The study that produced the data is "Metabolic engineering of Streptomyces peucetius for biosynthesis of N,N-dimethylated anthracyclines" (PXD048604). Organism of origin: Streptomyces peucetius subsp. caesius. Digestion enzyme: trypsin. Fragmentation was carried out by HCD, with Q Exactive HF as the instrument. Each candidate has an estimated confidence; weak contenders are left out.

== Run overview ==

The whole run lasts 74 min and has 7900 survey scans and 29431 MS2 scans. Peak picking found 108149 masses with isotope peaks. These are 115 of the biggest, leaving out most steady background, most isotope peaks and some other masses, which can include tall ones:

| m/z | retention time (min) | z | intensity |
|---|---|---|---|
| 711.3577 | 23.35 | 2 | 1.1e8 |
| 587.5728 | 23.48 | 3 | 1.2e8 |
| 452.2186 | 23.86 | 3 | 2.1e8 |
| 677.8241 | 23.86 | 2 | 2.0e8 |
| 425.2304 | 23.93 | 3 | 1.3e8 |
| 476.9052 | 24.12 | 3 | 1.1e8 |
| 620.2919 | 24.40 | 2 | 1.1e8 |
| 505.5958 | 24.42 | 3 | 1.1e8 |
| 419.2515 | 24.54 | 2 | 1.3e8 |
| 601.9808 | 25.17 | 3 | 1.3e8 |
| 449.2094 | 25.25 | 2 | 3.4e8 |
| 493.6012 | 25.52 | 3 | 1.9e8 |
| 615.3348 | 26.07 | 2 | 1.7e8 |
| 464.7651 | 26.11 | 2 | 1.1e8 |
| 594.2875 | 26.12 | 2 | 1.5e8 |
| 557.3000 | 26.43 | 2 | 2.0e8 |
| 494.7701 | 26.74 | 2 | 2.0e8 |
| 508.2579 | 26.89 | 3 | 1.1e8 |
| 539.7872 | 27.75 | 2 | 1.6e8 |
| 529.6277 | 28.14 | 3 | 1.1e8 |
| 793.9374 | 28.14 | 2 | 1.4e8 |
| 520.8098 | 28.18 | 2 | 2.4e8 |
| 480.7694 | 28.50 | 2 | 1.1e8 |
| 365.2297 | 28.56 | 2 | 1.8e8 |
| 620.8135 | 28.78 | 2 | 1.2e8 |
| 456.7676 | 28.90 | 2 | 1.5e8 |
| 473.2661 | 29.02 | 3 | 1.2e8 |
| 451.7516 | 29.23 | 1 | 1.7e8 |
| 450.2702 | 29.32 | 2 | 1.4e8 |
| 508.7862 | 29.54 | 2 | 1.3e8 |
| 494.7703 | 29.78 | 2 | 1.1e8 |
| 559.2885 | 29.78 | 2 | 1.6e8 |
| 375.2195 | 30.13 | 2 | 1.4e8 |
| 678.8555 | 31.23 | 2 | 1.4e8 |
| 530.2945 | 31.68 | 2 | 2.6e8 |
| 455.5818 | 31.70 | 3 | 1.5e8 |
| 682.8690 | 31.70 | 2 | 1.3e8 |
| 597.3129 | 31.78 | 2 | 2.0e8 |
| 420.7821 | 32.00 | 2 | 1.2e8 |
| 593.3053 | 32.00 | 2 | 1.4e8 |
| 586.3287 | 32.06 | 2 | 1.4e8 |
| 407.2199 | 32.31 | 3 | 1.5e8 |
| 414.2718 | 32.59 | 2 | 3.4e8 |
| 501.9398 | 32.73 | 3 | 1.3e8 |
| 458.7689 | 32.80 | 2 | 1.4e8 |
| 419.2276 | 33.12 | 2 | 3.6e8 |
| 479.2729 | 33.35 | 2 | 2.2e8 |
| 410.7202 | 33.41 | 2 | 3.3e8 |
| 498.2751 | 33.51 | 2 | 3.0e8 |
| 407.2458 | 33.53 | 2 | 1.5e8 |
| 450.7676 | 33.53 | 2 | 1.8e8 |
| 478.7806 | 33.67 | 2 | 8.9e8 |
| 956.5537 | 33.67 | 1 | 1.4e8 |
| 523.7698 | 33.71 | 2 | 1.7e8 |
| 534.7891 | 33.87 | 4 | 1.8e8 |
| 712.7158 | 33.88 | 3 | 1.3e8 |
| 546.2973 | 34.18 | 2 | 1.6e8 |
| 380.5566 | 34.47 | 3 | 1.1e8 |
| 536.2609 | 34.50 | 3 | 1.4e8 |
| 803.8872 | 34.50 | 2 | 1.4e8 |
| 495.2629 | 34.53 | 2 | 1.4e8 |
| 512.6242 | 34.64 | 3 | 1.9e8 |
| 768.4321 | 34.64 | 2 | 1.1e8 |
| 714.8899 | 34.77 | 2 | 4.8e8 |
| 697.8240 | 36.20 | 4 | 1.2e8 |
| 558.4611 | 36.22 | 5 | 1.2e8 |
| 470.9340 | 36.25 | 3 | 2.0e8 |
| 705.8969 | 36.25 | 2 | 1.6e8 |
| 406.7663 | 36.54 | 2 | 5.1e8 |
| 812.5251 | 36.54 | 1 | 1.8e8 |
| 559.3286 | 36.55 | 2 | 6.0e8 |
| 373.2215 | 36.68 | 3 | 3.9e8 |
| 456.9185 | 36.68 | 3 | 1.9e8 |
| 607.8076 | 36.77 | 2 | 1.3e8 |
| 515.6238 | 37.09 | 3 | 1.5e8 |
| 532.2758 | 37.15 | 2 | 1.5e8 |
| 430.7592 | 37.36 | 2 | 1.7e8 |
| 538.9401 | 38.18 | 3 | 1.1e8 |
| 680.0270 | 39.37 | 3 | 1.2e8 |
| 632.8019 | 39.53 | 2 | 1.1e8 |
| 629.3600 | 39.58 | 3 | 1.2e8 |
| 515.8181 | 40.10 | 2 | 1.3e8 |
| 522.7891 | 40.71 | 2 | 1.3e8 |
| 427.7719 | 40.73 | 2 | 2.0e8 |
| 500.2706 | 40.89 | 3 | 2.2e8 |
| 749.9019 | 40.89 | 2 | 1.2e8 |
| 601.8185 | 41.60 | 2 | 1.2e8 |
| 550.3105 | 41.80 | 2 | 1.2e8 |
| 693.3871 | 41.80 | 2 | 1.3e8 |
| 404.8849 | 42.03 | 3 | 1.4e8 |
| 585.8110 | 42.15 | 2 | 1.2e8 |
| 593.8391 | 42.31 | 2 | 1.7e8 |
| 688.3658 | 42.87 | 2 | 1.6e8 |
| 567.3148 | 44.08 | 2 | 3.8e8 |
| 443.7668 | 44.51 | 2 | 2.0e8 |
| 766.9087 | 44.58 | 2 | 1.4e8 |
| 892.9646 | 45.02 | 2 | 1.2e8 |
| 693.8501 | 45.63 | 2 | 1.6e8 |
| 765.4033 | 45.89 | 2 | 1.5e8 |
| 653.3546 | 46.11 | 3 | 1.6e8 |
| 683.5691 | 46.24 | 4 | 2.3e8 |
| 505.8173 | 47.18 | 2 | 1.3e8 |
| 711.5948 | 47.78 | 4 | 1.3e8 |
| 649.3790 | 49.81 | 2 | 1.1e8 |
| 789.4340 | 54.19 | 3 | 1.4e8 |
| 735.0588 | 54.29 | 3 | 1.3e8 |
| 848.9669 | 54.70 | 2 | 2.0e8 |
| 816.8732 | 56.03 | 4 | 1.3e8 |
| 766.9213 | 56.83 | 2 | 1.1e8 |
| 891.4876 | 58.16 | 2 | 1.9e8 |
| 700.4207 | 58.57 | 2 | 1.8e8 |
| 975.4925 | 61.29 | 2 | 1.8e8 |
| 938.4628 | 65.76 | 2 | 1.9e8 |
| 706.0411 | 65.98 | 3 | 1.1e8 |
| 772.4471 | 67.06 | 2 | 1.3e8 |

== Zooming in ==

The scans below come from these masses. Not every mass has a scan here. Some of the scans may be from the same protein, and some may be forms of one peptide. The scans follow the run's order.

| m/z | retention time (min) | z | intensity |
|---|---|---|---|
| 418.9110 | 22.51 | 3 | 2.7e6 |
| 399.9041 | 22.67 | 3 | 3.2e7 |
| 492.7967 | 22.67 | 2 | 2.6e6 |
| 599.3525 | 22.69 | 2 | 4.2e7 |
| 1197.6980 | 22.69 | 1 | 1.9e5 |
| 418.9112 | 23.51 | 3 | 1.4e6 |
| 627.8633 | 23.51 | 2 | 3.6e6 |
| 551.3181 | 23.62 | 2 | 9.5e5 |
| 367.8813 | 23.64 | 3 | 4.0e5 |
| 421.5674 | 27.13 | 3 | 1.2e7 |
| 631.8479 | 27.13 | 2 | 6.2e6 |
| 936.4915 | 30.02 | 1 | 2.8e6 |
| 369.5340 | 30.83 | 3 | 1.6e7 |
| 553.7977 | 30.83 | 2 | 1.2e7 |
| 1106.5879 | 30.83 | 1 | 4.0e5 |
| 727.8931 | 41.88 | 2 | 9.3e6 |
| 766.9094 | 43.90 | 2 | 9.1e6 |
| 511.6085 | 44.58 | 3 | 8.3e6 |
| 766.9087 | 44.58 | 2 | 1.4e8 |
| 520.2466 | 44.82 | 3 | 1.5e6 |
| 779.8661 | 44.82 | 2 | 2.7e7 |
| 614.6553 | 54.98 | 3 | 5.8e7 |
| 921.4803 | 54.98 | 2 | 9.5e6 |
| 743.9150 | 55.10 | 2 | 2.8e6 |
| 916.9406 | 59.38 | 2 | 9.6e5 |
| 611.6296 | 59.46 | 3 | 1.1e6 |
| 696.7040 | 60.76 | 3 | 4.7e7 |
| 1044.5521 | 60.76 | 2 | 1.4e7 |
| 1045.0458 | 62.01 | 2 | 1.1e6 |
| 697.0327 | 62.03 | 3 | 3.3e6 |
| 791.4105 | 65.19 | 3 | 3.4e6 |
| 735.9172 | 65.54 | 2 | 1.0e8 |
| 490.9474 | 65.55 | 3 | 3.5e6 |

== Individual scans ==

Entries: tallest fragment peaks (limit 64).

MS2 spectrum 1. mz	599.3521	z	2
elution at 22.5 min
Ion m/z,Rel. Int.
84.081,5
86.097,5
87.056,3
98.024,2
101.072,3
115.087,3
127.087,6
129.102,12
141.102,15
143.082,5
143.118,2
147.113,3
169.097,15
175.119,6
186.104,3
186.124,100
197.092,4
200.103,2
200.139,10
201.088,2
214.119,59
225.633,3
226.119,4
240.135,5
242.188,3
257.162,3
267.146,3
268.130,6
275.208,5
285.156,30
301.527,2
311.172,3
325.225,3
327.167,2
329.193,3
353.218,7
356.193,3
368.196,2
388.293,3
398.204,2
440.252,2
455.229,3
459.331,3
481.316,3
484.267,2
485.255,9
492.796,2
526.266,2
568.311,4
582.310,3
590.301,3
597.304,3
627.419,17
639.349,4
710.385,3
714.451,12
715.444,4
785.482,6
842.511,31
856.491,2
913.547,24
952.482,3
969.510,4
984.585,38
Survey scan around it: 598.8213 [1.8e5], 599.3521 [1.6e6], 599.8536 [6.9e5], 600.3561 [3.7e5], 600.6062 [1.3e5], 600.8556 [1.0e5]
Assignments: 147.113 y1, 275.208 y2, 388.293 y3, 459.331 y4, 627.419 y6, 714.451 y7, 785.482 y8, 842.511 y9, 913.547 y10, 984.585 y11, 492.796 y11++, 214.119 b2, 285.156 b3, 356.193 b4, 129.102 y1-H2O, 197.092 b2-NH3, 267.146 b3-H2O, 268.130 b3-NH3, 87.056 a1, 186.124 a2, 257.162 a3, 115.087 internal-AA-CO, 141.102 internal-PA-CO, 143.082 internal-AA, 169.097 internal-PA, 200.103 internal-AAG, 240.135 internal-PAA, 242.188 internal-LK, 327.167 internal-ASPA, 353.218 internal-PAAL, 481.316 internal-PAALK, 84.081 imm(K-NH3), 86.097 imm(L/I)
Peptide: NVAAGASPAALKK
Conf.: 99%
Also possible: none
Protein: Chaperonin GroEL (groL, A0ABY6IDB0)

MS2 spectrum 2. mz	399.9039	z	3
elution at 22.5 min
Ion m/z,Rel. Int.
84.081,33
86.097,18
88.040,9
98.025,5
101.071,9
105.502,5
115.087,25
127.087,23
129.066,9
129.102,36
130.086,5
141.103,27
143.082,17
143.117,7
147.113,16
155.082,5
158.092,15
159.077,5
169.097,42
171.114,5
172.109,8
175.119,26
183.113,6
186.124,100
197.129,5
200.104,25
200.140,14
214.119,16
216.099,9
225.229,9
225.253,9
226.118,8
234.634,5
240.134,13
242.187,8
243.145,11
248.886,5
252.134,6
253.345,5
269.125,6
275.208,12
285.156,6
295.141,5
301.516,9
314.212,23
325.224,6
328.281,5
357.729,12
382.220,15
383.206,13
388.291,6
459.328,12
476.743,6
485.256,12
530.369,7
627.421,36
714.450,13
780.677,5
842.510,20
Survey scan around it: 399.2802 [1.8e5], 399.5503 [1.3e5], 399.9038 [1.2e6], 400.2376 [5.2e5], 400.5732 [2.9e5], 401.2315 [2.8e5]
Same neutral mass as scan 1, at another charge and at about the same time. Recurring here: that scan's b3, y1, y2, y3, y4, y6, y7 and y9.
Assignments: 147.113 y1, 275.208 y2, 388.291 y3, 459.328 y4, 530.369 y5, 627.421 y6, 314.212 y6++, 714.450 y7, 357.729 y7++, 842.510 y9, 214.119 b2, 285.156 b3, 129.102 y1-H2O, 130.086 y1-NH3, 186.124 a2, 200.104 internal-AAG, 216.099 internal-GAS, 240.134 internal-PAA, 84.081 imm(K-NH3), 86.097 imm(L/I)
Peptide: NVAAGASPAALKK
Conf.: 99%
Also possible: none
Protein: Chaperonin GroEL (groL, A0ABY6IDB0)

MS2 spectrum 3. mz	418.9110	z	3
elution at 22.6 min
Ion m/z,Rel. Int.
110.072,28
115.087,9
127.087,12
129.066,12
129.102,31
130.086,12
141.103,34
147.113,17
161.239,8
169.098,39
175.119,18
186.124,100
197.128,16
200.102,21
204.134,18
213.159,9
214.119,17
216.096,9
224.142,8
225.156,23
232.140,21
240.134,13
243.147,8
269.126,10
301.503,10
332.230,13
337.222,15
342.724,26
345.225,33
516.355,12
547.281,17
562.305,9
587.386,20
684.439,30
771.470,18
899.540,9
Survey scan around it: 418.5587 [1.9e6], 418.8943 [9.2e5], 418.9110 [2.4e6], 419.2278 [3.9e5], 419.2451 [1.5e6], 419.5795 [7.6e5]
Compared with scan 2, this peptide measures about 57.02 Da heavier. Shared peaks include that scan's b2 and y1. Shifted by that mass, divided by the ion's charge: that scan's y2 to 332.230, y4 to 516.355, y5 to 587.386, y6 to 684.439, y6++ to 342.724.
Assignments: 147.113 y1, 332.230 y2, 516.355 y4, 587.386 y5, 684.439 y6, 342.724 y6++, 771.470 y7, 899.540 y9, 214.119 b2, 129.102 y1-H2O, 130.086 y1-NH3, 186.124 a2, 200.102 internal-AAG, 216.096 internal-GAS, 240.134 internal-PAA
Peptide: NVAAGASPAALK(cam)K
Conf.: 75%
Also possible: none
Protein: Chaperonin GroEL (groL, A0ABY6IDB0), if the peptide is right

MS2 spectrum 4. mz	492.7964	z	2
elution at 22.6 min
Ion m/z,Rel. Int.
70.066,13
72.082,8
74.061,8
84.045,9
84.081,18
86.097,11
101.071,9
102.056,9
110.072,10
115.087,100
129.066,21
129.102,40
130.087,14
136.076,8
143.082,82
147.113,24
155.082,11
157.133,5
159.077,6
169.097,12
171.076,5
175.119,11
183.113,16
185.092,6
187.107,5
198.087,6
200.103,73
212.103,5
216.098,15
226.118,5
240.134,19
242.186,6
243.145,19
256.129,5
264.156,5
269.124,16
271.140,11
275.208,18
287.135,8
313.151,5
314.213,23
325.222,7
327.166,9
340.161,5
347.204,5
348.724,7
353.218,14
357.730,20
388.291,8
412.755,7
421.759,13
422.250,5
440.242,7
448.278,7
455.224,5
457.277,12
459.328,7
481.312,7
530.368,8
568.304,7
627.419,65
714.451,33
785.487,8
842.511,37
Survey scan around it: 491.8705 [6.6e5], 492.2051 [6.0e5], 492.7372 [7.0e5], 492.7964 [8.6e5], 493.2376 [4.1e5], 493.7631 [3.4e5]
Compared with scan 1, the neutral mass is about 213.11 Da lighter. The two peak together, so the shorter may have broken off the longer in the ion source. The peaks in common include that scan's y1, y2, y3, y4, y6, y7, y8 and y9. Moved by the same mass: scan 1's b4 to 143.082 (b2 here).
Assignments: 147.113 y1, 275.208 y2, 388.291 y3, 459.328 y4, 530.368 y5, 627.419 y6, 314.213 y6++, 714.451 y7, 357.730 y7++, 785.487 y8, 842.511 y9, 421.759 y9++, 457.277 y10++, 143.082 b2, 200.103 b3, 271.140 b4, 455.224 b6, 129.102 y1-H2O, 130.087 y1-NH3, 348.724 y7-H2O++, 412.755 y9-H2O++, 340.161 b5-H2O, 115.087 a2, 243.145 a4, 101.071 internal-AG-CO, 129.066 internal-AG, 159.077 internal-AS, 169.097 internal-PA, 185.092 internal-SP, 198.087 internal-GAS-H2O, 216.098 internal-GAS, 240.134 internal-PAA, 242.186 internal-LK, 256.129 internal-ASP, 287.135 internal-AGAS, 313.151 internal-GASP, 327.166 internal-ASPA, 353.218 internal-PAAL, 481.312 internal-PAALK, 70.066 imm(P), 84.081 imm(K-NH3), 86.097 imm(L/I)
Peptide: AAGASPAALKK
Conf.: 99%
Also possible: none
Protein: Chaperonin GroEL (groL, A0ABY6IDB0)

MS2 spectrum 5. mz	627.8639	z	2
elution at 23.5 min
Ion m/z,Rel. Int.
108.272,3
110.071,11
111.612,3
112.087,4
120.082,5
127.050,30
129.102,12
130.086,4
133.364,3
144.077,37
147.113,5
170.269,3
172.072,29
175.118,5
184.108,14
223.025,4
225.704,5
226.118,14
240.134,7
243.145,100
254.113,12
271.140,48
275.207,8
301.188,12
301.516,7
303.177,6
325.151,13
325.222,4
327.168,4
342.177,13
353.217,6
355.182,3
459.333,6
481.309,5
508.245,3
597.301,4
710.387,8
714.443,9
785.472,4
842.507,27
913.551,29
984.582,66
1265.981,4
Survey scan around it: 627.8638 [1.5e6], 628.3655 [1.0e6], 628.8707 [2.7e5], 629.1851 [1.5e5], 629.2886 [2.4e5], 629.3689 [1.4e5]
Against scan 2, the neutral mass is about 57.02 Da heavier. Recurring here: scan 2's y1, y2, y4, y7 and y9. Shifted by that mass: scan 2's b2 to 271.140, b3 to 342.177.
Assignments: 147.113 y1, 275.207 y2, 459.333 y4, 714.443 y7, 785.472 y8, 842.507 y9, 913.551 y10, 984.582 y11, 172.072 b1, 271.140 b2, 342.177 b3, 129.102 y1-H2O, 130.086 y1-NH3, 254.113 b2-NH3, 325.151 b3-NH3, 144.077 a1, 243.145 a2, 240.134 internal-PAA, 327.168 internal-ASPA, 353.217 internal-PAAL, 481.309 internal-PAALK
Peptide: (cam)-NVAAGASPAALKK
Conf.: 65%
Also possible: none
Protein: Chaperonin GroEL (groL, A0ABY6IDB0), if the peptide is right

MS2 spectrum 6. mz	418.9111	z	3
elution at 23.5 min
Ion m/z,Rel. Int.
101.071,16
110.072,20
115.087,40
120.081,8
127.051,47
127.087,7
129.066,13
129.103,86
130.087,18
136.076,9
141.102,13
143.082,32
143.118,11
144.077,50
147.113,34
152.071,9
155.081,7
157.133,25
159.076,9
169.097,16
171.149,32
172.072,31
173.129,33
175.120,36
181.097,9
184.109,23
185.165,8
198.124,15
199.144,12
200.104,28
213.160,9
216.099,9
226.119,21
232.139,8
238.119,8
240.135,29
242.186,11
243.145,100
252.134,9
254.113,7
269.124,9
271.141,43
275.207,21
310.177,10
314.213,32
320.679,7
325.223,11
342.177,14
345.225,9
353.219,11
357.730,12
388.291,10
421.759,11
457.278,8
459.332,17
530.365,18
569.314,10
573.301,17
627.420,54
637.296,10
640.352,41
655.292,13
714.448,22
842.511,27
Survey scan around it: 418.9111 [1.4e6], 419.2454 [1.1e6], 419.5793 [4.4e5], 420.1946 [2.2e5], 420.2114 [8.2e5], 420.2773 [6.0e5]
Compared with scan 2, this peptide measures about 57.02 Da heavier. Recurring here: that scan's y3, y4, y5, y6, y6++, y7, y7++ and y9. Shifted by that mass: scan 2's b2 to 271.141, b3 to 342.177.
Assignments: 147.113 y1, 275.207 y2, 388.291 y3, 459.332 y4, 530.365 y5, 627.420 y6, 314.213 y6++, 714.448 y7, 357.730 y7++, 842.511 y9, 421.759 y9++, 457.278 y10++, 172.072 b1, 271.141 b2, 342.177 b3, 129.103 y1-H2O, 130.087 y1-NH3, 254.113 b2-NH3, 144.077 a1, 243.145 a2, 200.104 internal-AAG, 216.099 internal-GAS, 240.135 internal-PAA, 353.219 internal-PAAL
Peptide: (cam)-NVAAGASPAALKK
Conf.: 85%
Also possible: none
Protein: Chaperonin GroEL (groL, A0ABY6IDB0)

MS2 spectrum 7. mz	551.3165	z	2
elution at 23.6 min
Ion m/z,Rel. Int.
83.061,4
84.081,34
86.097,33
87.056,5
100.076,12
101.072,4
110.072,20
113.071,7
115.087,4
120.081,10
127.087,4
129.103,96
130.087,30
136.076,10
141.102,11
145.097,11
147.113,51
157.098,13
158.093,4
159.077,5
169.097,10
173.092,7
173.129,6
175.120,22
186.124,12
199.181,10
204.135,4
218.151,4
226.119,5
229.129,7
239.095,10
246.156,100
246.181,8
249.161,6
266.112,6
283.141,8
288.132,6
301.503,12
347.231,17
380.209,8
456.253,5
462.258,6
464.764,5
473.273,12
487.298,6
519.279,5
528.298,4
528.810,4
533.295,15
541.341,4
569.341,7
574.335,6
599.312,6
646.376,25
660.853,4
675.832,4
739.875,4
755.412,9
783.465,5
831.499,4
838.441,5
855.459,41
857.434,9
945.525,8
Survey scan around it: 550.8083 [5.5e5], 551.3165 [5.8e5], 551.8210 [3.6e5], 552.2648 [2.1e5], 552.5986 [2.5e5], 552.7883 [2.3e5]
Assignments: 147.113 y1, 246.181 y2, 347.231 y3, 462.258 y4, 533.295 y5, 646.376 y6, 831.499 y7, 945.525 y8, 473.273 y8++, 157.098 b2, 456.253 b4, 569.341 b5, 755.412 b7, 130.087 y1-NH3, 464.764 y8-NH3++, 838.441 b8-H2O, 129.103 a2, 84.081 imm(K-NH3), 86.097 imm(L/I), 87.056 imm(N)
Peptide: GVNK(cam)LADTVK
Conf.: 90%
Also possible: none
Protein: Chaperonin GroEL (groL, A0ABY6IDB0)

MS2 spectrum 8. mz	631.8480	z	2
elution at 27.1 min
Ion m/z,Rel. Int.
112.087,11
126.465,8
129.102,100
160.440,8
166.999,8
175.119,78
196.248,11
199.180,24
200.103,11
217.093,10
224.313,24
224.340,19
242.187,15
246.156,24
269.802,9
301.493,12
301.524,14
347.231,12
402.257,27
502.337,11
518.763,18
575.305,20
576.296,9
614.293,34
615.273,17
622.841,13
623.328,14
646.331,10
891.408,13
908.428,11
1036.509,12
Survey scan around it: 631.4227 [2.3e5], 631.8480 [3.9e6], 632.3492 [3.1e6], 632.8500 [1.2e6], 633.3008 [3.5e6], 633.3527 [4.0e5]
Assignments: 175.119 y1, 402.257 y3, 646.331 y5, 908.428 y7, 1036.509 y8, 518.763 y8++, 575.305 y9++, 502.337 b4, 891.408 y7-NH3, 199.180 a2, 622.841 p-H2O++, 623.328 p-NH3++, 242.187 internal-LK, 112.087 imm(R-NH3)
Peptide: ILKFDEDARR
Conf.: 99%
Also possible: none
Protein: Chaperonin GroEL (groL, A0ABY6IDB0)

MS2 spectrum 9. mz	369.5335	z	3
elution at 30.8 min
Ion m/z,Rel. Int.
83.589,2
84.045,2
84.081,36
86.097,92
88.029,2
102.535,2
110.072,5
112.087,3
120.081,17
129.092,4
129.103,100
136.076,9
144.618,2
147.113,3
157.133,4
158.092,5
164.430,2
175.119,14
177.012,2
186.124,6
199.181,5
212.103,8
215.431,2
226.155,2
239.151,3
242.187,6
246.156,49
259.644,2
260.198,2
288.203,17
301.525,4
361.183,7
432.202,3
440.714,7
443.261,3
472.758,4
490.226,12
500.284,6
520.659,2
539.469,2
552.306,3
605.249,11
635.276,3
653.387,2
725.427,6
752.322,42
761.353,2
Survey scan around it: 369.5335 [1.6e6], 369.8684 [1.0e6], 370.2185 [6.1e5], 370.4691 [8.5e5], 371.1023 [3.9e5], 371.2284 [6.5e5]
Against scan 8, the neutral mass is about 156.10 Da lighter. Shared peaks include that scan's y1. Shifted by that mass, divided by the ion's charge: scan 8's y3 to 246.156 (y2 here), y5 to 490.226 (y4 here), y7 to 752.322 (y6 here), y8++ to 440.714 (y7++ here).
Assignments: 175.119 y1, 246.156 y2, 361.183 y3, 490.226 y4, 605.249 y5, 752.322 y6, 440.714 y7++, 158.092 y1-NH3, 432.202 y7-NH3++, 199.181 a2, 242.187 internal-LK, 84.045 imm(E-H2O), 84.081 imm(K-NH3), 86.097 imm(L/I), 112.087 imm(R-NH3), 120.081 imm(F)
Peptide: ILKFDEDAR
Conf.: 99%
Also possible: none
Protein: Chaperonin GroEL (groL, A0ABY6IDB0)

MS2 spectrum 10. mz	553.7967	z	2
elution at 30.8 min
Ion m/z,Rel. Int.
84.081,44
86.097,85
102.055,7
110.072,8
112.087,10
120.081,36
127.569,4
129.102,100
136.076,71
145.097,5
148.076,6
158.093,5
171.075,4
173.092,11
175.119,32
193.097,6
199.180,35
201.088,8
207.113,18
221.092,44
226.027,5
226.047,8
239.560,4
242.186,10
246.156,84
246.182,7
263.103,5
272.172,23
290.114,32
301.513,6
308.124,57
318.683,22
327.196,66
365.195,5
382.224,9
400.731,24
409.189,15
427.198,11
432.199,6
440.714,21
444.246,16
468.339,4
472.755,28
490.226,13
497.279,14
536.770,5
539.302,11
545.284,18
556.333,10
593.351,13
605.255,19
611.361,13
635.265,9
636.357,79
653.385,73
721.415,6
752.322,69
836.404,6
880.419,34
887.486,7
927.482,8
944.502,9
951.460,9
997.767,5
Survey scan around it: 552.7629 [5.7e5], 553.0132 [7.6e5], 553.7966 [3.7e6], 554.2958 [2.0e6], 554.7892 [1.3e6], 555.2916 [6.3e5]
Same neutral mass as scan 9, at another charge and at about the same time. The peaks in common include scan 9's y1, y2, y4, y5, y6 and y7++.
Assignments: 175.119 y1, 246.156 y2, 490.226 y4, 605.255 y5, 752.322 y6, 880.419 y7, 440.714 y7++, 158.093 y1-NH3, 432.199 y7-NH3++, 365.195 b6-NH3++, 199.180 a2, 545.284 p-NH3++, 84.081 imm(K-NH3), 86.097 imm(L/I), 102.055 imm(E), 112.087 imm(R-NH3), 120.081 imm(F)
Peptide: ILKFDEDAR
Conf.: 99%
Also possible: none
Protein: Chaperonin GroEL (groL, A0ABY6IDB0)

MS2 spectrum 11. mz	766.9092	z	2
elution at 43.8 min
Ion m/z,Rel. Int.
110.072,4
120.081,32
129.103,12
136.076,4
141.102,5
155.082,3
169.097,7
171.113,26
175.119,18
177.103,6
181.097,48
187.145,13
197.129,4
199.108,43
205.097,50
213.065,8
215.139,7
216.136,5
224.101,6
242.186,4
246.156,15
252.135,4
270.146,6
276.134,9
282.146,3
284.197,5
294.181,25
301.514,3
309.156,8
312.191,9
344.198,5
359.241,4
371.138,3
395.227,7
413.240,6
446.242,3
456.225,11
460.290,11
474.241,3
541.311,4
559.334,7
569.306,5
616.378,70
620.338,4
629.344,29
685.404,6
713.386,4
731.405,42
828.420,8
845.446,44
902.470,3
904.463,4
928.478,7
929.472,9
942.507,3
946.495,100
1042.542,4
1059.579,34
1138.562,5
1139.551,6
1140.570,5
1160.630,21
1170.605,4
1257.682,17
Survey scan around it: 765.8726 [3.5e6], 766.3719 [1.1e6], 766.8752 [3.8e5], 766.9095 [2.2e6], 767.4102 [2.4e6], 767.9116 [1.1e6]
Assignments: 175.119 y1, 246.156 y2, 359.241 y3, 460.290 y4, 616.378 y6, 731.405 y7, 845.446 y8, 946.495 y9, 1059.579 y10, 1160.630 y11, 1257.682 y12, 629.344 y12++, 205.097 b2, 276.134 b3, 828.420 y8-NH3, 928.478 y9-H2O, 929.472 y9-NH3, 620.338 y12-H2O++, 456.225 b5-H2O, 569.306 b6-H2O, 177.103 a2, 141.102 internal-AP-CO, 169.097 internal-AP, 171.113 internal-PT-CO, 181.097 internal-PT-H2O, 187.145 internal-TI-CO, 197.129 internal-TI-H2O, 199.108 internal-PT, 215.139 internal-TI, 252.135 internal-APT-H2O, 270.146 internal-APT, 294.181 internal-PTI-H2O, 312.191 internal-PTI, 413.240 internal-PTIT, 120.081 imm(F)
Peptide: FGAPTITNDGVTIAR
Conf.: 99%
Also possible: none
Protein: Chaperonin GroEL (groL, A0ABY6IDB0)

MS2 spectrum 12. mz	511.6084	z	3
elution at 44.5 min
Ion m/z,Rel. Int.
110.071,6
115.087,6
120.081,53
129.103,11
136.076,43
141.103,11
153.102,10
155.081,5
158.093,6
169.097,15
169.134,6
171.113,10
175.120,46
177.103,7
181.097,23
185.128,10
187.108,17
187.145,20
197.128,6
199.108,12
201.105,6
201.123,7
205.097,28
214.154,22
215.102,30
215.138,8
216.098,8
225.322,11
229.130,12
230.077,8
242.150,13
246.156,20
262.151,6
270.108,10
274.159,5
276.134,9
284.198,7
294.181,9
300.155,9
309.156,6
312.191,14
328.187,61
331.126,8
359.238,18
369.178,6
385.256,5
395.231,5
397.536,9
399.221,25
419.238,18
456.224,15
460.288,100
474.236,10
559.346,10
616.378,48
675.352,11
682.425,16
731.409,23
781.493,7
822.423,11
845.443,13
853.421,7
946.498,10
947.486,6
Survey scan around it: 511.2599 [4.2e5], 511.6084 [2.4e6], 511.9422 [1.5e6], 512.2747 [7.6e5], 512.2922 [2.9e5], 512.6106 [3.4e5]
The same neutral mass as scan 11, in a different charge state. Recurring here: scan 11's y1, y2, y3, y4, y6, y7, y8 and y9.
Assignments: 175.120 y1, 246.156 y2, 359.238 y3, 460.288 y4, 559.346 y5, 616.378 y6, 731.409 y7, 845.443 y8, 946.498 y9, 205.097 b2, 276.134 b3, 474.236 b5, 158.093 y1-NH3, 229.130 y2-NH3, 456.224 b5-H2O, 177.103 a2, 141.103 internal-AP-CO, 169.097 internal-AP, 171.113 internal-PT-CO, 181.097 internal-PT-H2O, 185.128 internal-IA, 187.145 internal-TI-CO, 197.128 internal-TI-H2O, 199.108 internal-PT, 201.123 internal-VT, 215.138 internal-TI, 216.098 internal-TN, 230.077 internal-ND, 294.181 internal-PTI-H2O, 312.191 internal-PTI, 331.126 internal-TND, 120.081 imm(F)
Peptide: FGAPTITNDGVTIAR
Conf.: 99%
Also possible: none
Protein: Chaperonin GroEL (groL, A0ABY6IDB0)

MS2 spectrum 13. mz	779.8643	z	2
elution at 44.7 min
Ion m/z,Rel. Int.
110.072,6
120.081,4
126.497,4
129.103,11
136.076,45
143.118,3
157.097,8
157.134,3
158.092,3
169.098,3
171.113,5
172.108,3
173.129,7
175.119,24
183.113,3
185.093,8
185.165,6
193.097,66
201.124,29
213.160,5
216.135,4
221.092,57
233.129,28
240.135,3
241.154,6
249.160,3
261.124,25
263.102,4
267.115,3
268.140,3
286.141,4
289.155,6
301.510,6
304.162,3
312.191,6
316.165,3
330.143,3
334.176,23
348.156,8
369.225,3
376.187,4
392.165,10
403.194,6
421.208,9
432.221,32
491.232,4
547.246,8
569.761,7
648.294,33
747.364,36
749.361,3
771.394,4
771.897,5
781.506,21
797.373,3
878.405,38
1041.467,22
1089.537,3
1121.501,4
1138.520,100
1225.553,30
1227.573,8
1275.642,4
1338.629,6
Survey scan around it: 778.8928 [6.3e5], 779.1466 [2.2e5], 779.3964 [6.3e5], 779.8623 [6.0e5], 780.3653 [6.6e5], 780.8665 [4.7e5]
Assignments: 175.119 y1, 304.162 y2, 432.221 y3, 547.246 y4, 648.294 y5, 747.364 y6, 878.405 y7, 1041.467 y8, 1138.520 y9, 569.761 y9++, 1225.553 y10, 1338.629 y11, 221.092 b2, 334.176 b3, 421.208 b4, 158.092 y1-NH3, 1121.501 y9-NH3, 316.165 b3-H2O, 403.194 b4-H2O, 193.097 a2, 157.097 internal-SP-CO, 173.129 internal-LS-CO, 183.113 internal-LS-H2O, 185.093 internal-SP, 201.124 internal-LS, 233.129 internal-PY-CO, 261.124 internal-PY, 330.143 internal-SPY-H2O, 348.156 internal-SPY, 392.165 internal-PYM, 491.232 internal-PYMV, 136.076 imm(Y)
Peptide: GYLSPYMVTDQER
Conf.: 99%
Also possible: none
Protein: Chaperonin GroEL (groL, A0ABY6IDB0)

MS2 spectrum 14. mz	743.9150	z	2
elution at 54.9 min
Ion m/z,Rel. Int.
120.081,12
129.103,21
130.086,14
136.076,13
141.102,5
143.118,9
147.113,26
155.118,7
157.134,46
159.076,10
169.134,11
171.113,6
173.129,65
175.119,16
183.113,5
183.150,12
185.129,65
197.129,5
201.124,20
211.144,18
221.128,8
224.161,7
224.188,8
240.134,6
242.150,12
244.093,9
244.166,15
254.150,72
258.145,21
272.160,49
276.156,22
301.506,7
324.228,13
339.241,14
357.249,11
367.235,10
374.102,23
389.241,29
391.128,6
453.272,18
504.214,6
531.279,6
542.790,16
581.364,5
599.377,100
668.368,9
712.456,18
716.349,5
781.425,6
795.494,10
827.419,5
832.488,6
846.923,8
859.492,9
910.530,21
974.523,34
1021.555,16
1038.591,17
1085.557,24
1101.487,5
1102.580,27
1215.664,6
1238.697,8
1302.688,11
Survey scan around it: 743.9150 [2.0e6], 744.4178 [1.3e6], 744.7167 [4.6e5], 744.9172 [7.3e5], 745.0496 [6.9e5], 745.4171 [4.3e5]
Assignments: 147.113 y1, 276.156 y2, 389.241 y3, 599.377 y5, 712.456 y6, 859.492 y7, 974.523 y8, 1102.580 y9, 1215.664 y10, 1302.688 y11, 185.129 b2, 272.160 b3, 129.103 y1-H2O, 130.086 y1-NH3, 258.145 y2-H2O, 581.364 y5-H2O, 795.494 y7-CH4SO, 910.530 y8-CH4SO, 1085.557 y9-NH3, 542.790 y9-H2O++, 1238.697 y11-CH4SO, 254.150 b3-H2O, 367.235 b4-H2O, 157.134 a2, 244.166 a3, 159.076 internal-AS, 173.129 internal-SI-CO, 183.113 internal-SI-H2O, 183.150 internal-LP-CO, 201.124 internal-SI, 211.144 internal-LP, 242.150 internal-IQ, 244.093 internal-QD, 324.228 internal-LPL, 391.128 internal-QDM(ox), 453.272 internal-PLLE, 504.214 internal-IQDM(ox)
Peptide: IASIQDM(ox)LPLLEK
Conf.: 99%
Also possible: none
Protein: Chaperonin GroEL (groL, A0ABY6IDB0)

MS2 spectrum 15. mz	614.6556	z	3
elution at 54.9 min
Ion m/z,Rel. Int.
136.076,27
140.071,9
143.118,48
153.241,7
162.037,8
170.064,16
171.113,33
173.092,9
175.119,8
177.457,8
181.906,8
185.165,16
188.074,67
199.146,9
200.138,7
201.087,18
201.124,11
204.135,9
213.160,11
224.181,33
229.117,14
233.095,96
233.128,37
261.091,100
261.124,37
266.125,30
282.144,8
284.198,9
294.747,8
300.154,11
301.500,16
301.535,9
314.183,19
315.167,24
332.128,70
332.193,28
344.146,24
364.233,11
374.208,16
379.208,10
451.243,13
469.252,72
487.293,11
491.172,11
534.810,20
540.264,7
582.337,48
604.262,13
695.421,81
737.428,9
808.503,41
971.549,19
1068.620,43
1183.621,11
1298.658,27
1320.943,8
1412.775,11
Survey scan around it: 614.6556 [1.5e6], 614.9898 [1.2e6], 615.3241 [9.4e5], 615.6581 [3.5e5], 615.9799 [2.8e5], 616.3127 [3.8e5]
Assignments: 204.135 y2, 332.193 y3, 469.252 y4, 582.337 y5, 695.421 y6, 808.503 y7, 1068.620 y9, 534.810 y9++, 261.091 b2, 332.128 b3, 314.183 y3-H2O, 315.167 y3-NH3, 451.243 y4-H2O, 233.095 a2, 143.118 internal-AV-CO, 171.113 internal-AV, 173.092 internal-EA-CO, 185.165 internal-VL-CO, 201.087 internal-EA, 201.124 internal-LD-CO, 213.160 internal-VL, 229.117 internal-LD, 233.128 internal-PY-CO, 261.124 internal-PY, 266.125 internal-HQ, 282.144 internal-EAV-H2O, 284.198 internal-AVL, 300.154 internal-EAV, 344.146 internal-LDD, 364.233 internal-LIH, 374.208 internal-PYI, 379.208 internal-IHQ, 487.293 internal-PYIL, 136.076 imm(Y)
Peptide: MEAVLDDPYILIHQGK
Conf.: 99%
Also possible: none
Protein: Chaperonin GroEL (groL, A0ABY6IDB0)

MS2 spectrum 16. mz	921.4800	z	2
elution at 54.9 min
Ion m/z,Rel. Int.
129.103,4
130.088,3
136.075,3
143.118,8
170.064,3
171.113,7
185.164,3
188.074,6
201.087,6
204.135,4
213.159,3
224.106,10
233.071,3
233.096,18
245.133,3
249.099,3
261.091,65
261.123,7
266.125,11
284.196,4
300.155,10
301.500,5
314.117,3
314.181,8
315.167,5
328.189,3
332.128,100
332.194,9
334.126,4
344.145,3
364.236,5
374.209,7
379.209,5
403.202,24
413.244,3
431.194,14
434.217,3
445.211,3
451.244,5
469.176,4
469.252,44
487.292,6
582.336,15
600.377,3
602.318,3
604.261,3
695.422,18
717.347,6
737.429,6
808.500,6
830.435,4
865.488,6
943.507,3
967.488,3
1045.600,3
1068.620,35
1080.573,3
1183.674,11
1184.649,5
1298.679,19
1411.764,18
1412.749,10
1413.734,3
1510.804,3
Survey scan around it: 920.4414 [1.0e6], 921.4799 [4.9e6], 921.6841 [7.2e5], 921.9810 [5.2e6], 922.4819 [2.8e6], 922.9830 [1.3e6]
Same neutral mass as scan 15, at another charge and at about the same time. The peaks in common include scan 15's b3, y2, y3, y4, y5, y6, y7 and y9.
Assignments: 204.135 y2, 332.194 y3, 469.252 y4, 582.336 y5, 695.422 y6, 808.500 y7, 1068.620 y9, 1298.679 y11, 1411.764 y12, 261.091 b2, 332.128 b3, 431.194 b4, 129.103 y1-H2O, 130.088 y1-NH3, 314.181 y3-H2O, 315.167 y3-NH3, 451.244 y4-H2O, 314.117 b3-H2O, 233.096 a2, 403.202 a4, 143.118 internal-AV-CO, 171.113 internal-AV, 185.164 internal-VL-CO, 201.087 internal-EA, 213.159 internal-VL, 261.123 internal-PY, 266.125 internal-HQ, 284.196 internal-AVL, 300.155 internal-EAV, 328.189 internal-VLD, 344.145 internal-LDD, 364.236 internal-LIH, 374.209 internal-PYI, 379.209 internal-IHQ, 487.292 internal-PYIL, 600.377 internal-PYILI, 136.075 imm(Y)
Peptide: MEAVLDDPYILIHQGK
Conf.: 99%
Also possible: none
Protein: Chaperonin GroEL (groL, A0ABY6IDB0)

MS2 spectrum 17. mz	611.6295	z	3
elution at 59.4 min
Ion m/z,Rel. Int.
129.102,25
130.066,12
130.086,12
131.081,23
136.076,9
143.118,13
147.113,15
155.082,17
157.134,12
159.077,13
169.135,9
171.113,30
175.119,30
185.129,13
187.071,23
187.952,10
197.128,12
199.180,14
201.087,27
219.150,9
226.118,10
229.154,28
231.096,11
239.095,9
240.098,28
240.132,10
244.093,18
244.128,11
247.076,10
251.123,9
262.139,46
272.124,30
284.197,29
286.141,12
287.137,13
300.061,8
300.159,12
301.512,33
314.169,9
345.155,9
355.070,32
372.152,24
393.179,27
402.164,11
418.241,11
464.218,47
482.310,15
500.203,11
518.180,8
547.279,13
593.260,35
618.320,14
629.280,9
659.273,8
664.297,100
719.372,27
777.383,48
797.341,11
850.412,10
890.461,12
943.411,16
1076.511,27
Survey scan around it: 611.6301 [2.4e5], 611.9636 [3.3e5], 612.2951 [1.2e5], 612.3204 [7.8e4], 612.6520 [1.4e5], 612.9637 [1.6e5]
Assignments: 147.113 y1, 262.139 y2, 393.179 y3, 464.218 y4, 593.260 y5, 664.297 y6, 777.383 y7, 890.461 y8, 1076.511 y10, 159.077 b2, 287.137 b3, 402.164 b4, 943.411 b9, 129.102 y1-H2O, 130.086 y1-NH3, 244.128 y2-H2O, 797.341 b8-NH3, 131.081 a2, 272.124 internal-AEA, 286.141 internal-VGE, 314.169 internal-IAE, 372.152 internal-QDQ
Peptide: SAQDQQVGELIAEAMDK
Conf.: 99%
Also possible: none
Protein: Chaperonin GroEL (groL, A0ABY6IDB0)

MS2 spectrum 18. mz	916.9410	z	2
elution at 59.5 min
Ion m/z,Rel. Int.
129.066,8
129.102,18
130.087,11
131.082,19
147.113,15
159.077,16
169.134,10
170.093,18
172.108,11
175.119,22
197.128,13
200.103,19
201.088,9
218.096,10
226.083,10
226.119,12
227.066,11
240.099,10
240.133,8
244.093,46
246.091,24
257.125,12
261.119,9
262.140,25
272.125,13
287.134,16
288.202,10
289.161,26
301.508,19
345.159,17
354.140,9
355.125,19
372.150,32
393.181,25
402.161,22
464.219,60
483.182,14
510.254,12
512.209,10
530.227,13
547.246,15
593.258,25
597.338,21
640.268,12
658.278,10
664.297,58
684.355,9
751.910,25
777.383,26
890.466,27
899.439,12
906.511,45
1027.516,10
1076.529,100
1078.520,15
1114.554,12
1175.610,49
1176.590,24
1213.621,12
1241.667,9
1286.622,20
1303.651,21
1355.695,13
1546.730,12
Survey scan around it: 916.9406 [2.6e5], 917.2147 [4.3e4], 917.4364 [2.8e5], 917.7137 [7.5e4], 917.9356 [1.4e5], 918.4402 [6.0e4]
The same neutral mass as scan 17, in a different charge state and at about the same time. Recurring here: that scan's y2, y3, y4, y5, y6, y7, y8 and y10.
Assignments: 147.113 y1, 262.140 y2, 393.181 y3, 464.219 y4, 593.258 y5, 664.297 y6, 777.383 y7, 890.466 y8, 510.254 y9++, 1076.529 y10, 1175.610 y11, 1303.651 y12, 1546.730 y14, 159.077 b2, 287.134 b3, 402.161 b4, 530.227 b5, 658.278 b6, 129.102 y1-H2O, 130.087 y1-NH3, 1286.622 y12-NH3, 512.209 b5-H2O, 640.268 b6-H2O, 131.082 a2, 172.108 internal-AQ-CO, 200.103 internal-AQ, 201.088 internal-AE, 244.093 internal-QD, 257.125 internal-QQ, 272.125 internal-AEA, 372.150 internal-QDQ
Peptide: SAQDQQVGELIAEAMDK
Conf.: 99%
Also possible: none
Protein: Chaperonin GroEL (groL, A0ABY6IDB0)

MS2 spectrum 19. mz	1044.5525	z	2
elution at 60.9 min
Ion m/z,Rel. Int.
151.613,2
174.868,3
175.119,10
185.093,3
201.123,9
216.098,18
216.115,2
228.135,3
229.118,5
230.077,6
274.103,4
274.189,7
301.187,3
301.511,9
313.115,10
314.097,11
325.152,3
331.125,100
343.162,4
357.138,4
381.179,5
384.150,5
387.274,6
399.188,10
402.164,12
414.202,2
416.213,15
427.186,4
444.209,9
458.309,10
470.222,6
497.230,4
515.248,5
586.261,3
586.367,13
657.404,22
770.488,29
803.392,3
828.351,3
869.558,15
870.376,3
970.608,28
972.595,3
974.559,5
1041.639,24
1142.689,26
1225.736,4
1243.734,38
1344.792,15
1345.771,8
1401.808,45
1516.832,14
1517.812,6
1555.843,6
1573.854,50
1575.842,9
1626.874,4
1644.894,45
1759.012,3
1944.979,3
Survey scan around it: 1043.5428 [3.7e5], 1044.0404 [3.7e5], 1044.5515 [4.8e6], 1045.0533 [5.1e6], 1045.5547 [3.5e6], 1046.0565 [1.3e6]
Assignments: 175.119 y1, 274.189 y2, 387.274 y3, 458.309 y4, 586.367 y5, 657.404 y6, 770.488 y7, 869.558 y8, 970.608 y9, 1041.639 y10, 1142.689 y11, 1243.734 y12, 1344.792 y13, 1401.808 y14, 1516.832 y15, 1573.854 y16, 1644.894 y17, 216.098 b2, 331.125 b3, 444.209 b4, 515.248 b5, 1225.736 y12-H2O, 1555.843 y16-H2O, 1626.874 y17-H2O, 313.115 b3-H2O, 314.097 b3-NH3, 427.186 b4-NH3, 416.213 a4, 201.123 internal-TV, 229.118 internal-DI, 230.077 internal-ND, 274.103 internal-DGT, 343.162 internal-NDI, 414.202 internal-NDIA
Peptide: TNDIAGDGTTTATVLAQALVR
Conf.: 99%
Also possible: none
Protein: Chaperonin GroEL (groL, A0ABY6IDB0)

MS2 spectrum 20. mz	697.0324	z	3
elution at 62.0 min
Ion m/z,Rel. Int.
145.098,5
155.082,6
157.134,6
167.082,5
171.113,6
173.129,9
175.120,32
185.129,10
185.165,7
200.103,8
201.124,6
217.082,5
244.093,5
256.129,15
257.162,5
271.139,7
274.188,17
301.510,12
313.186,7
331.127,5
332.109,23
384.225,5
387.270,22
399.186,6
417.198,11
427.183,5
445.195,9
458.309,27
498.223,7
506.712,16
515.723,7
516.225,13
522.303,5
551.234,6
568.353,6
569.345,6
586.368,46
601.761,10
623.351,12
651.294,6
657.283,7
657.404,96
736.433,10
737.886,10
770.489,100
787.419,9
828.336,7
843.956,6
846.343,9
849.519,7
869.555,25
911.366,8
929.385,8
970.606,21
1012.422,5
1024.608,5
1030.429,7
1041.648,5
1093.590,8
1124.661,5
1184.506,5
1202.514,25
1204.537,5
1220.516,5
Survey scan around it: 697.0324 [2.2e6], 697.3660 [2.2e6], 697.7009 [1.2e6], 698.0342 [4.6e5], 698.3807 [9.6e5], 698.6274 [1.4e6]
Relative to scan 19, the neutral mass is about 0.98 Da heavier. Recurring here: scan 19's y3, y4, y5, y6, y7, y8, y9 and y10. Shifted by that mass: that scan's b2 to 217.082, b3 to 332.109, b4 to 445.195, b5 to 516.225.
Assignments: 175.120 y1, 274.188 y2, 387.270 y3, 458.309 y4, 586.368 y5, 657.404 y6, 770.489 y7, 869.555 y8, 970.606 y9, 1041.648 y10, 217.082 b2, 332.109 b3, 445.195 b4, 516.225 b5, 846.343 b9, 1220.516 b13, 257.162 y2-NH3, 569.345 y5-NH3, 1024.608 y10-NH3, 427.183 b4-H2O, 498.223 b5-H2O, 828.336 b9-H2O, 929.385 b10-H2O, 1030.429 b11-H2O, 1202.514 b13-H2O, 417.198 a4, 157.134 internal-IA-CO, 173.129 internal-TV-CO, 185.129 internal-IA, 200.103 internal-AQ, 201.124 internal-TV, 244.093 internal-AGD, 271.139 internal-AQA, 313.186 internal-LAQ, 331.127 internal-GDGT, 384.225 internal-LAQA
Peptide: TN(deam)DIAGDGTTTATVLAQALVR
Conf.: 95%
Also possible: none
Protein: Chaperonin GroEL (groL, A0ABY6IDB0)

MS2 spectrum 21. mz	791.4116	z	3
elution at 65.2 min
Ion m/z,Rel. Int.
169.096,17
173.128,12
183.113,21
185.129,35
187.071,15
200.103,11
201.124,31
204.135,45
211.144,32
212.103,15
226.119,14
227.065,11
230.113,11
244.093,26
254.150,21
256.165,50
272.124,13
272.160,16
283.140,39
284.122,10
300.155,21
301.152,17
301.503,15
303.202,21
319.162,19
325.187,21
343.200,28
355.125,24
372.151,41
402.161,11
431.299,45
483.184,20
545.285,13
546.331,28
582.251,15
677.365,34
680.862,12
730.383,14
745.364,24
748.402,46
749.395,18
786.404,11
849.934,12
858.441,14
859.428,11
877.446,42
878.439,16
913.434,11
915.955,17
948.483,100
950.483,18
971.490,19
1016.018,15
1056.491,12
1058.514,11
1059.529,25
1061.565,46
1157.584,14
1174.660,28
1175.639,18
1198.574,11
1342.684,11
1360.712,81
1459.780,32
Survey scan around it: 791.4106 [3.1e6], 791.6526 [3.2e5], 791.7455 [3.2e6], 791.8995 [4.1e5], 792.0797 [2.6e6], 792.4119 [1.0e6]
Assignments: 204.135 y2, 303.202 y3, 431.299 y4, 546.331 y5, 677.365 y6, 748.402 y7, 877.446 y8, 948.483 y9, 1061.565 y10, 1174.660 y11, 1360.712 y13, 680.862 y13++, 1459.780 y14, 730.383 y14++, 858.441 y16++, 915.955 y17++, 256.165 b3, 343.200 b4, 913.434 b9, 1198.574 b12, 859.428 y8-H2O, 1342.684 y13-H2O, 849.934 y16-NH3++, 971.490 y18-NH3++, 325.187 b4-H2O, 173.128 internal-LS-CO, 183.113 internal-LS-H2O, 185.129 internal-AL, 187.071 internal-GE, 200.103 internal-AQ, 201.124 internal-LS, 244.093 internal-QD, 254.150 internal-ALS-H2O, 272.124 internal-AEA, 272.160 internal-ALS, 300.155 internal-GEL, 372.151 internal-QDQ, 402.161 internal-SAQD
Peptide: AALSAQDQQVGELIAEAMDKVGK
Conf.: 98%
Also possible: none
Protein: Chaperonin GroEL (groL, A0ABY6IDB0)

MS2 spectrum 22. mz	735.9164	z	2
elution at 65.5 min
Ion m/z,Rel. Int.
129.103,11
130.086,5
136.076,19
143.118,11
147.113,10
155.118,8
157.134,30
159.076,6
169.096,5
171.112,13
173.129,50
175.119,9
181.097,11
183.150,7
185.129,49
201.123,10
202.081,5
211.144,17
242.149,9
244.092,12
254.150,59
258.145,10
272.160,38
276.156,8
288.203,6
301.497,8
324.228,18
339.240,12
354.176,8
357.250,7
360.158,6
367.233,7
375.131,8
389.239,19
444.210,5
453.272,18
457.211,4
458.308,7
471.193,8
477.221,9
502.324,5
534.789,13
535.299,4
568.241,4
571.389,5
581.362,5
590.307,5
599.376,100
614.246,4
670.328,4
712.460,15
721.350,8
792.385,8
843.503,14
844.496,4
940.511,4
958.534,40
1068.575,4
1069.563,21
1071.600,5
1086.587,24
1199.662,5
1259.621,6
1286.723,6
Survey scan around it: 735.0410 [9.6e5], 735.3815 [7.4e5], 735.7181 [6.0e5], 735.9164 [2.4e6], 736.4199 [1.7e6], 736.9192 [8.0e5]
Relative to scan 14, this peptide measures about 16.00 Da lighter. Shared peaks include scan 14's b2, b3, y1, y2, y3, y5 and y6. Shifted by that mass: that scan's y7 to 843.503, y8 to 958.534, y9 to 1086.587, y10 to 1199.662.
Assignments: 147.113 y1, 276.156 y2, 389.239 y3, 502.324 y4, 599.376 y5, 712.460 y6, 843.503 y7, 958.534 y8, 1086.587 y9, 1199.662 y10, 185.129 b2, 272.160 b3, 129.103 y1-H2O, 130.086 y1-NH3, 258.145 y2-H2O, 581.362 y5-H2O, 940.511 y8-H2O, 1068.575 y9-H2O, 1069.563 y9-NH3, 534.789 y9-H2O++, 254.150 b3-H2O, 367.233 b4-H2O, 157.134 a2, 159.076 internal-AS, 173.129 internal-SI-CO, 183.150 internal-LP-CO, 201.123 internal-SI, 211.144 internal-LP, 242.149 internal-IQ, 244.092 internal-QD, 324.228 internal-LPL, 360.158 internal-DML, 375.131 internal-QDM, 444.210 internal-SIQD, 453.272 internal-PLLE, 457.211 internal-DMLP
Peptide: IASIQDMLPLLEK
Conf.: 99%
Also possible: none
Protein: Chaperonin GroEL (groL, A0ABY6IDB0)

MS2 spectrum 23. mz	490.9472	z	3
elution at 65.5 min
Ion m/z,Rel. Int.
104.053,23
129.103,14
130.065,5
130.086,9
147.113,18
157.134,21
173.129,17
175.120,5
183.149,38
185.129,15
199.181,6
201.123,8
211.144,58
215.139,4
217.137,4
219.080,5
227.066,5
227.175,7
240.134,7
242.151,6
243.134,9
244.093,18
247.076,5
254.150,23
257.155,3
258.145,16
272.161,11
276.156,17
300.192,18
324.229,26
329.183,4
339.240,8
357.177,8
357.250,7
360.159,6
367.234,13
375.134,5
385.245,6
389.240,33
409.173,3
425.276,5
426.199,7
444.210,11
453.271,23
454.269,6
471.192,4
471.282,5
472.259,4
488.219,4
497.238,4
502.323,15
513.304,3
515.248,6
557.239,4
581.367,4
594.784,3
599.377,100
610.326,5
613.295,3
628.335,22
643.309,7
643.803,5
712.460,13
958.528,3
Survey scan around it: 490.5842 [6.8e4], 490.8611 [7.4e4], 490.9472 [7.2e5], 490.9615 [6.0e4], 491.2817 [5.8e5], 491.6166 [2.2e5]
Same neutral mass as scan 22, at another charge and at about the same time. Shared peaks include scan 22's b3, y1, y2, y3, y4, y5, y6 and y8.
Assignments: 147.113 y1, 276.156 y2, 389.240 y3, 502.323 y4, 599.377 y5, 300.192 y5++, 712.460 y6, 958.528 y8, 185.129 b2, 272.161 b3, 385.245 b4, 513.304 b5, 628.335 b6, 129.103 y1-H2O, 130.086 y1-NH3, 258.145 y2-H2O, 581.367 y5-H2O, 254.150 b3-H2O, 367.234 b4-H2O, 610.326 b6-H2O, 157.134 a2, 357.250 a4, 173.129 internal-SI-CO, 183.149 internal-LP-CO, 199.181 internal-LL-CO, 201.123 internal-SI, 211.144 internal-LP, 215.139 internal-LE-CO, 219.080 internal-DM-CO, 227.175 internal-LL, 242.151 internal-IQ, 243.134 internal-LE, 244.093 internal-QD, 247.076 internal-DM, 324.229 internal-LPL, 329.183 internal-SIQ, 357.177 internal-IQD, 360.159 internal-DML, 375.134 internal-QDM, 444.210 internal-SIQD, 453.271 internal-PLLE, 488.219 internal-IQDM, 104.053 imm(M)
Peptide: IASIQDMLPLLEK
Conf.: 99%
Also possible: none
Protein: Chaperonin GroEL (groL, A0ABY6IDB0)

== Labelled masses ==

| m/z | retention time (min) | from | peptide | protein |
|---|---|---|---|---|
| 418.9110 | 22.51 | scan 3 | NVAAGASPAALK(cam)K (uncertain) | groL, if the peptide is right |
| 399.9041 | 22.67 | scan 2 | NVAAGASPAALKK | groL |
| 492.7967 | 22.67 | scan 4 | AAGASPAALKK | groL |
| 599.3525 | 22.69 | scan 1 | NVAAGASPAALKK | groL |
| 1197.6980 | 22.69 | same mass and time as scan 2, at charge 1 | NVAAGASPAALKK | groL |
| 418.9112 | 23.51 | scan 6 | (cam)-NVAAGASPAALKK | groL |
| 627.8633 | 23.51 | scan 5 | (cam)-NVAAGASPAALKK (uncertain) | groL, if the peptide is right |
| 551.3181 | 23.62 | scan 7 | GVNK(cam)LADTVK | groL |
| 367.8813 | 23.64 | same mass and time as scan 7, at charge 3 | GVNK(cam)LADTVK | groL |
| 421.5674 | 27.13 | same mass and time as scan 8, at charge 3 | ILKFDEDARR | groL |
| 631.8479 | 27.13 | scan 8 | ILKFDEDARR | groL |
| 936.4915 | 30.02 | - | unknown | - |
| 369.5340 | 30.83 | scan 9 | ILKFDEDAR | groL |
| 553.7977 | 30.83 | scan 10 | ILKFDEDAR | groL |
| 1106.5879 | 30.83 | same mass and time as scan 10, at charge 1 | ILKFDEDAR | groL |
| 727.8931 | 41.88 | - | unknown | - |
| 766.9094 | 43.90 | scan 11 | FGAPTITNDGVTIAR | groL |
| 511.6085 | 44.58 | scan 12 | FGAPTITNDGVTIAR | groL |
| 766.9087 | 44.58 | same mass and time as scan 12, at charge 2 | FGAPTITNDGVTIAR | groL |
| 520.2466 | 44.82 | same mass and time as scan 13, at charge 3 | GYLSPYMVTDQER | groL |
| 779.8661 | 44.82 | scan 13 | GYLSPYMVTDQER | groL |
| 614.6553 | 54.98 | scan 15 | MEAVLDDPYILIHQGK | groL |
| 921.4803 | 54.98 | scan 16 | MEAVLDDPYILIHQGK | groL |
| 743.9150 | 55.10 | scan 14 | IASIQDM(ox)LPLLEK | groL |
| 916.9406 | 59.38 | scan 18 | SAQDQQVGELIAEAMDK | groL |
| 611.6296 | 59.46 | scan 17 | SAQDQQVGELIAEAMDK | groL |
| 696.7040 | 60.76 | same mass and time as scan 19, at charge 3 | TNDIAGDGTTTATVLAQALVR | groL |
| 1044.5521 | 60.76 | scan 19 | TNDIAGDGTTTATVLAQALVR | groL |
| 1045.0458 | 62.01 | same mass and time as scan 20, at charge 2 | TN(deam)DIAGDGTTTATVLAQALVR | groL |
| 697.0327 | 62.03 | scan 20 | TN(deam)DIAGDGTTTATVLAQALVR | groL |
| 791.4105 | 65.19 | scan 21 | AALSAQDQQVGELIAEAMDKVGK | groL |
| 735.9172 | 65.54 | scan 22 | IASIQDMLPLLEK | groL |
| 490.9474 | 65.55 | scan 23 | IASIQDMLPLLEK | groL |

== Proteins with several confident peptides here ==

- Scans 1, 2, 4, 6, 7, 8, 9, 10, 11, 12, 13, 14, 15, 16, 17, 18, 19, 20, 21, 22 and 23: 12 peptides of Chaperonin GroEL (groL, A0ABY6IDB0). These scans cover residues 4-13, 18-27, 43-57, 80-100, 105-117, 147-169 and 196-237 of its 542 residues. Scans 3 and 5 may belong here too.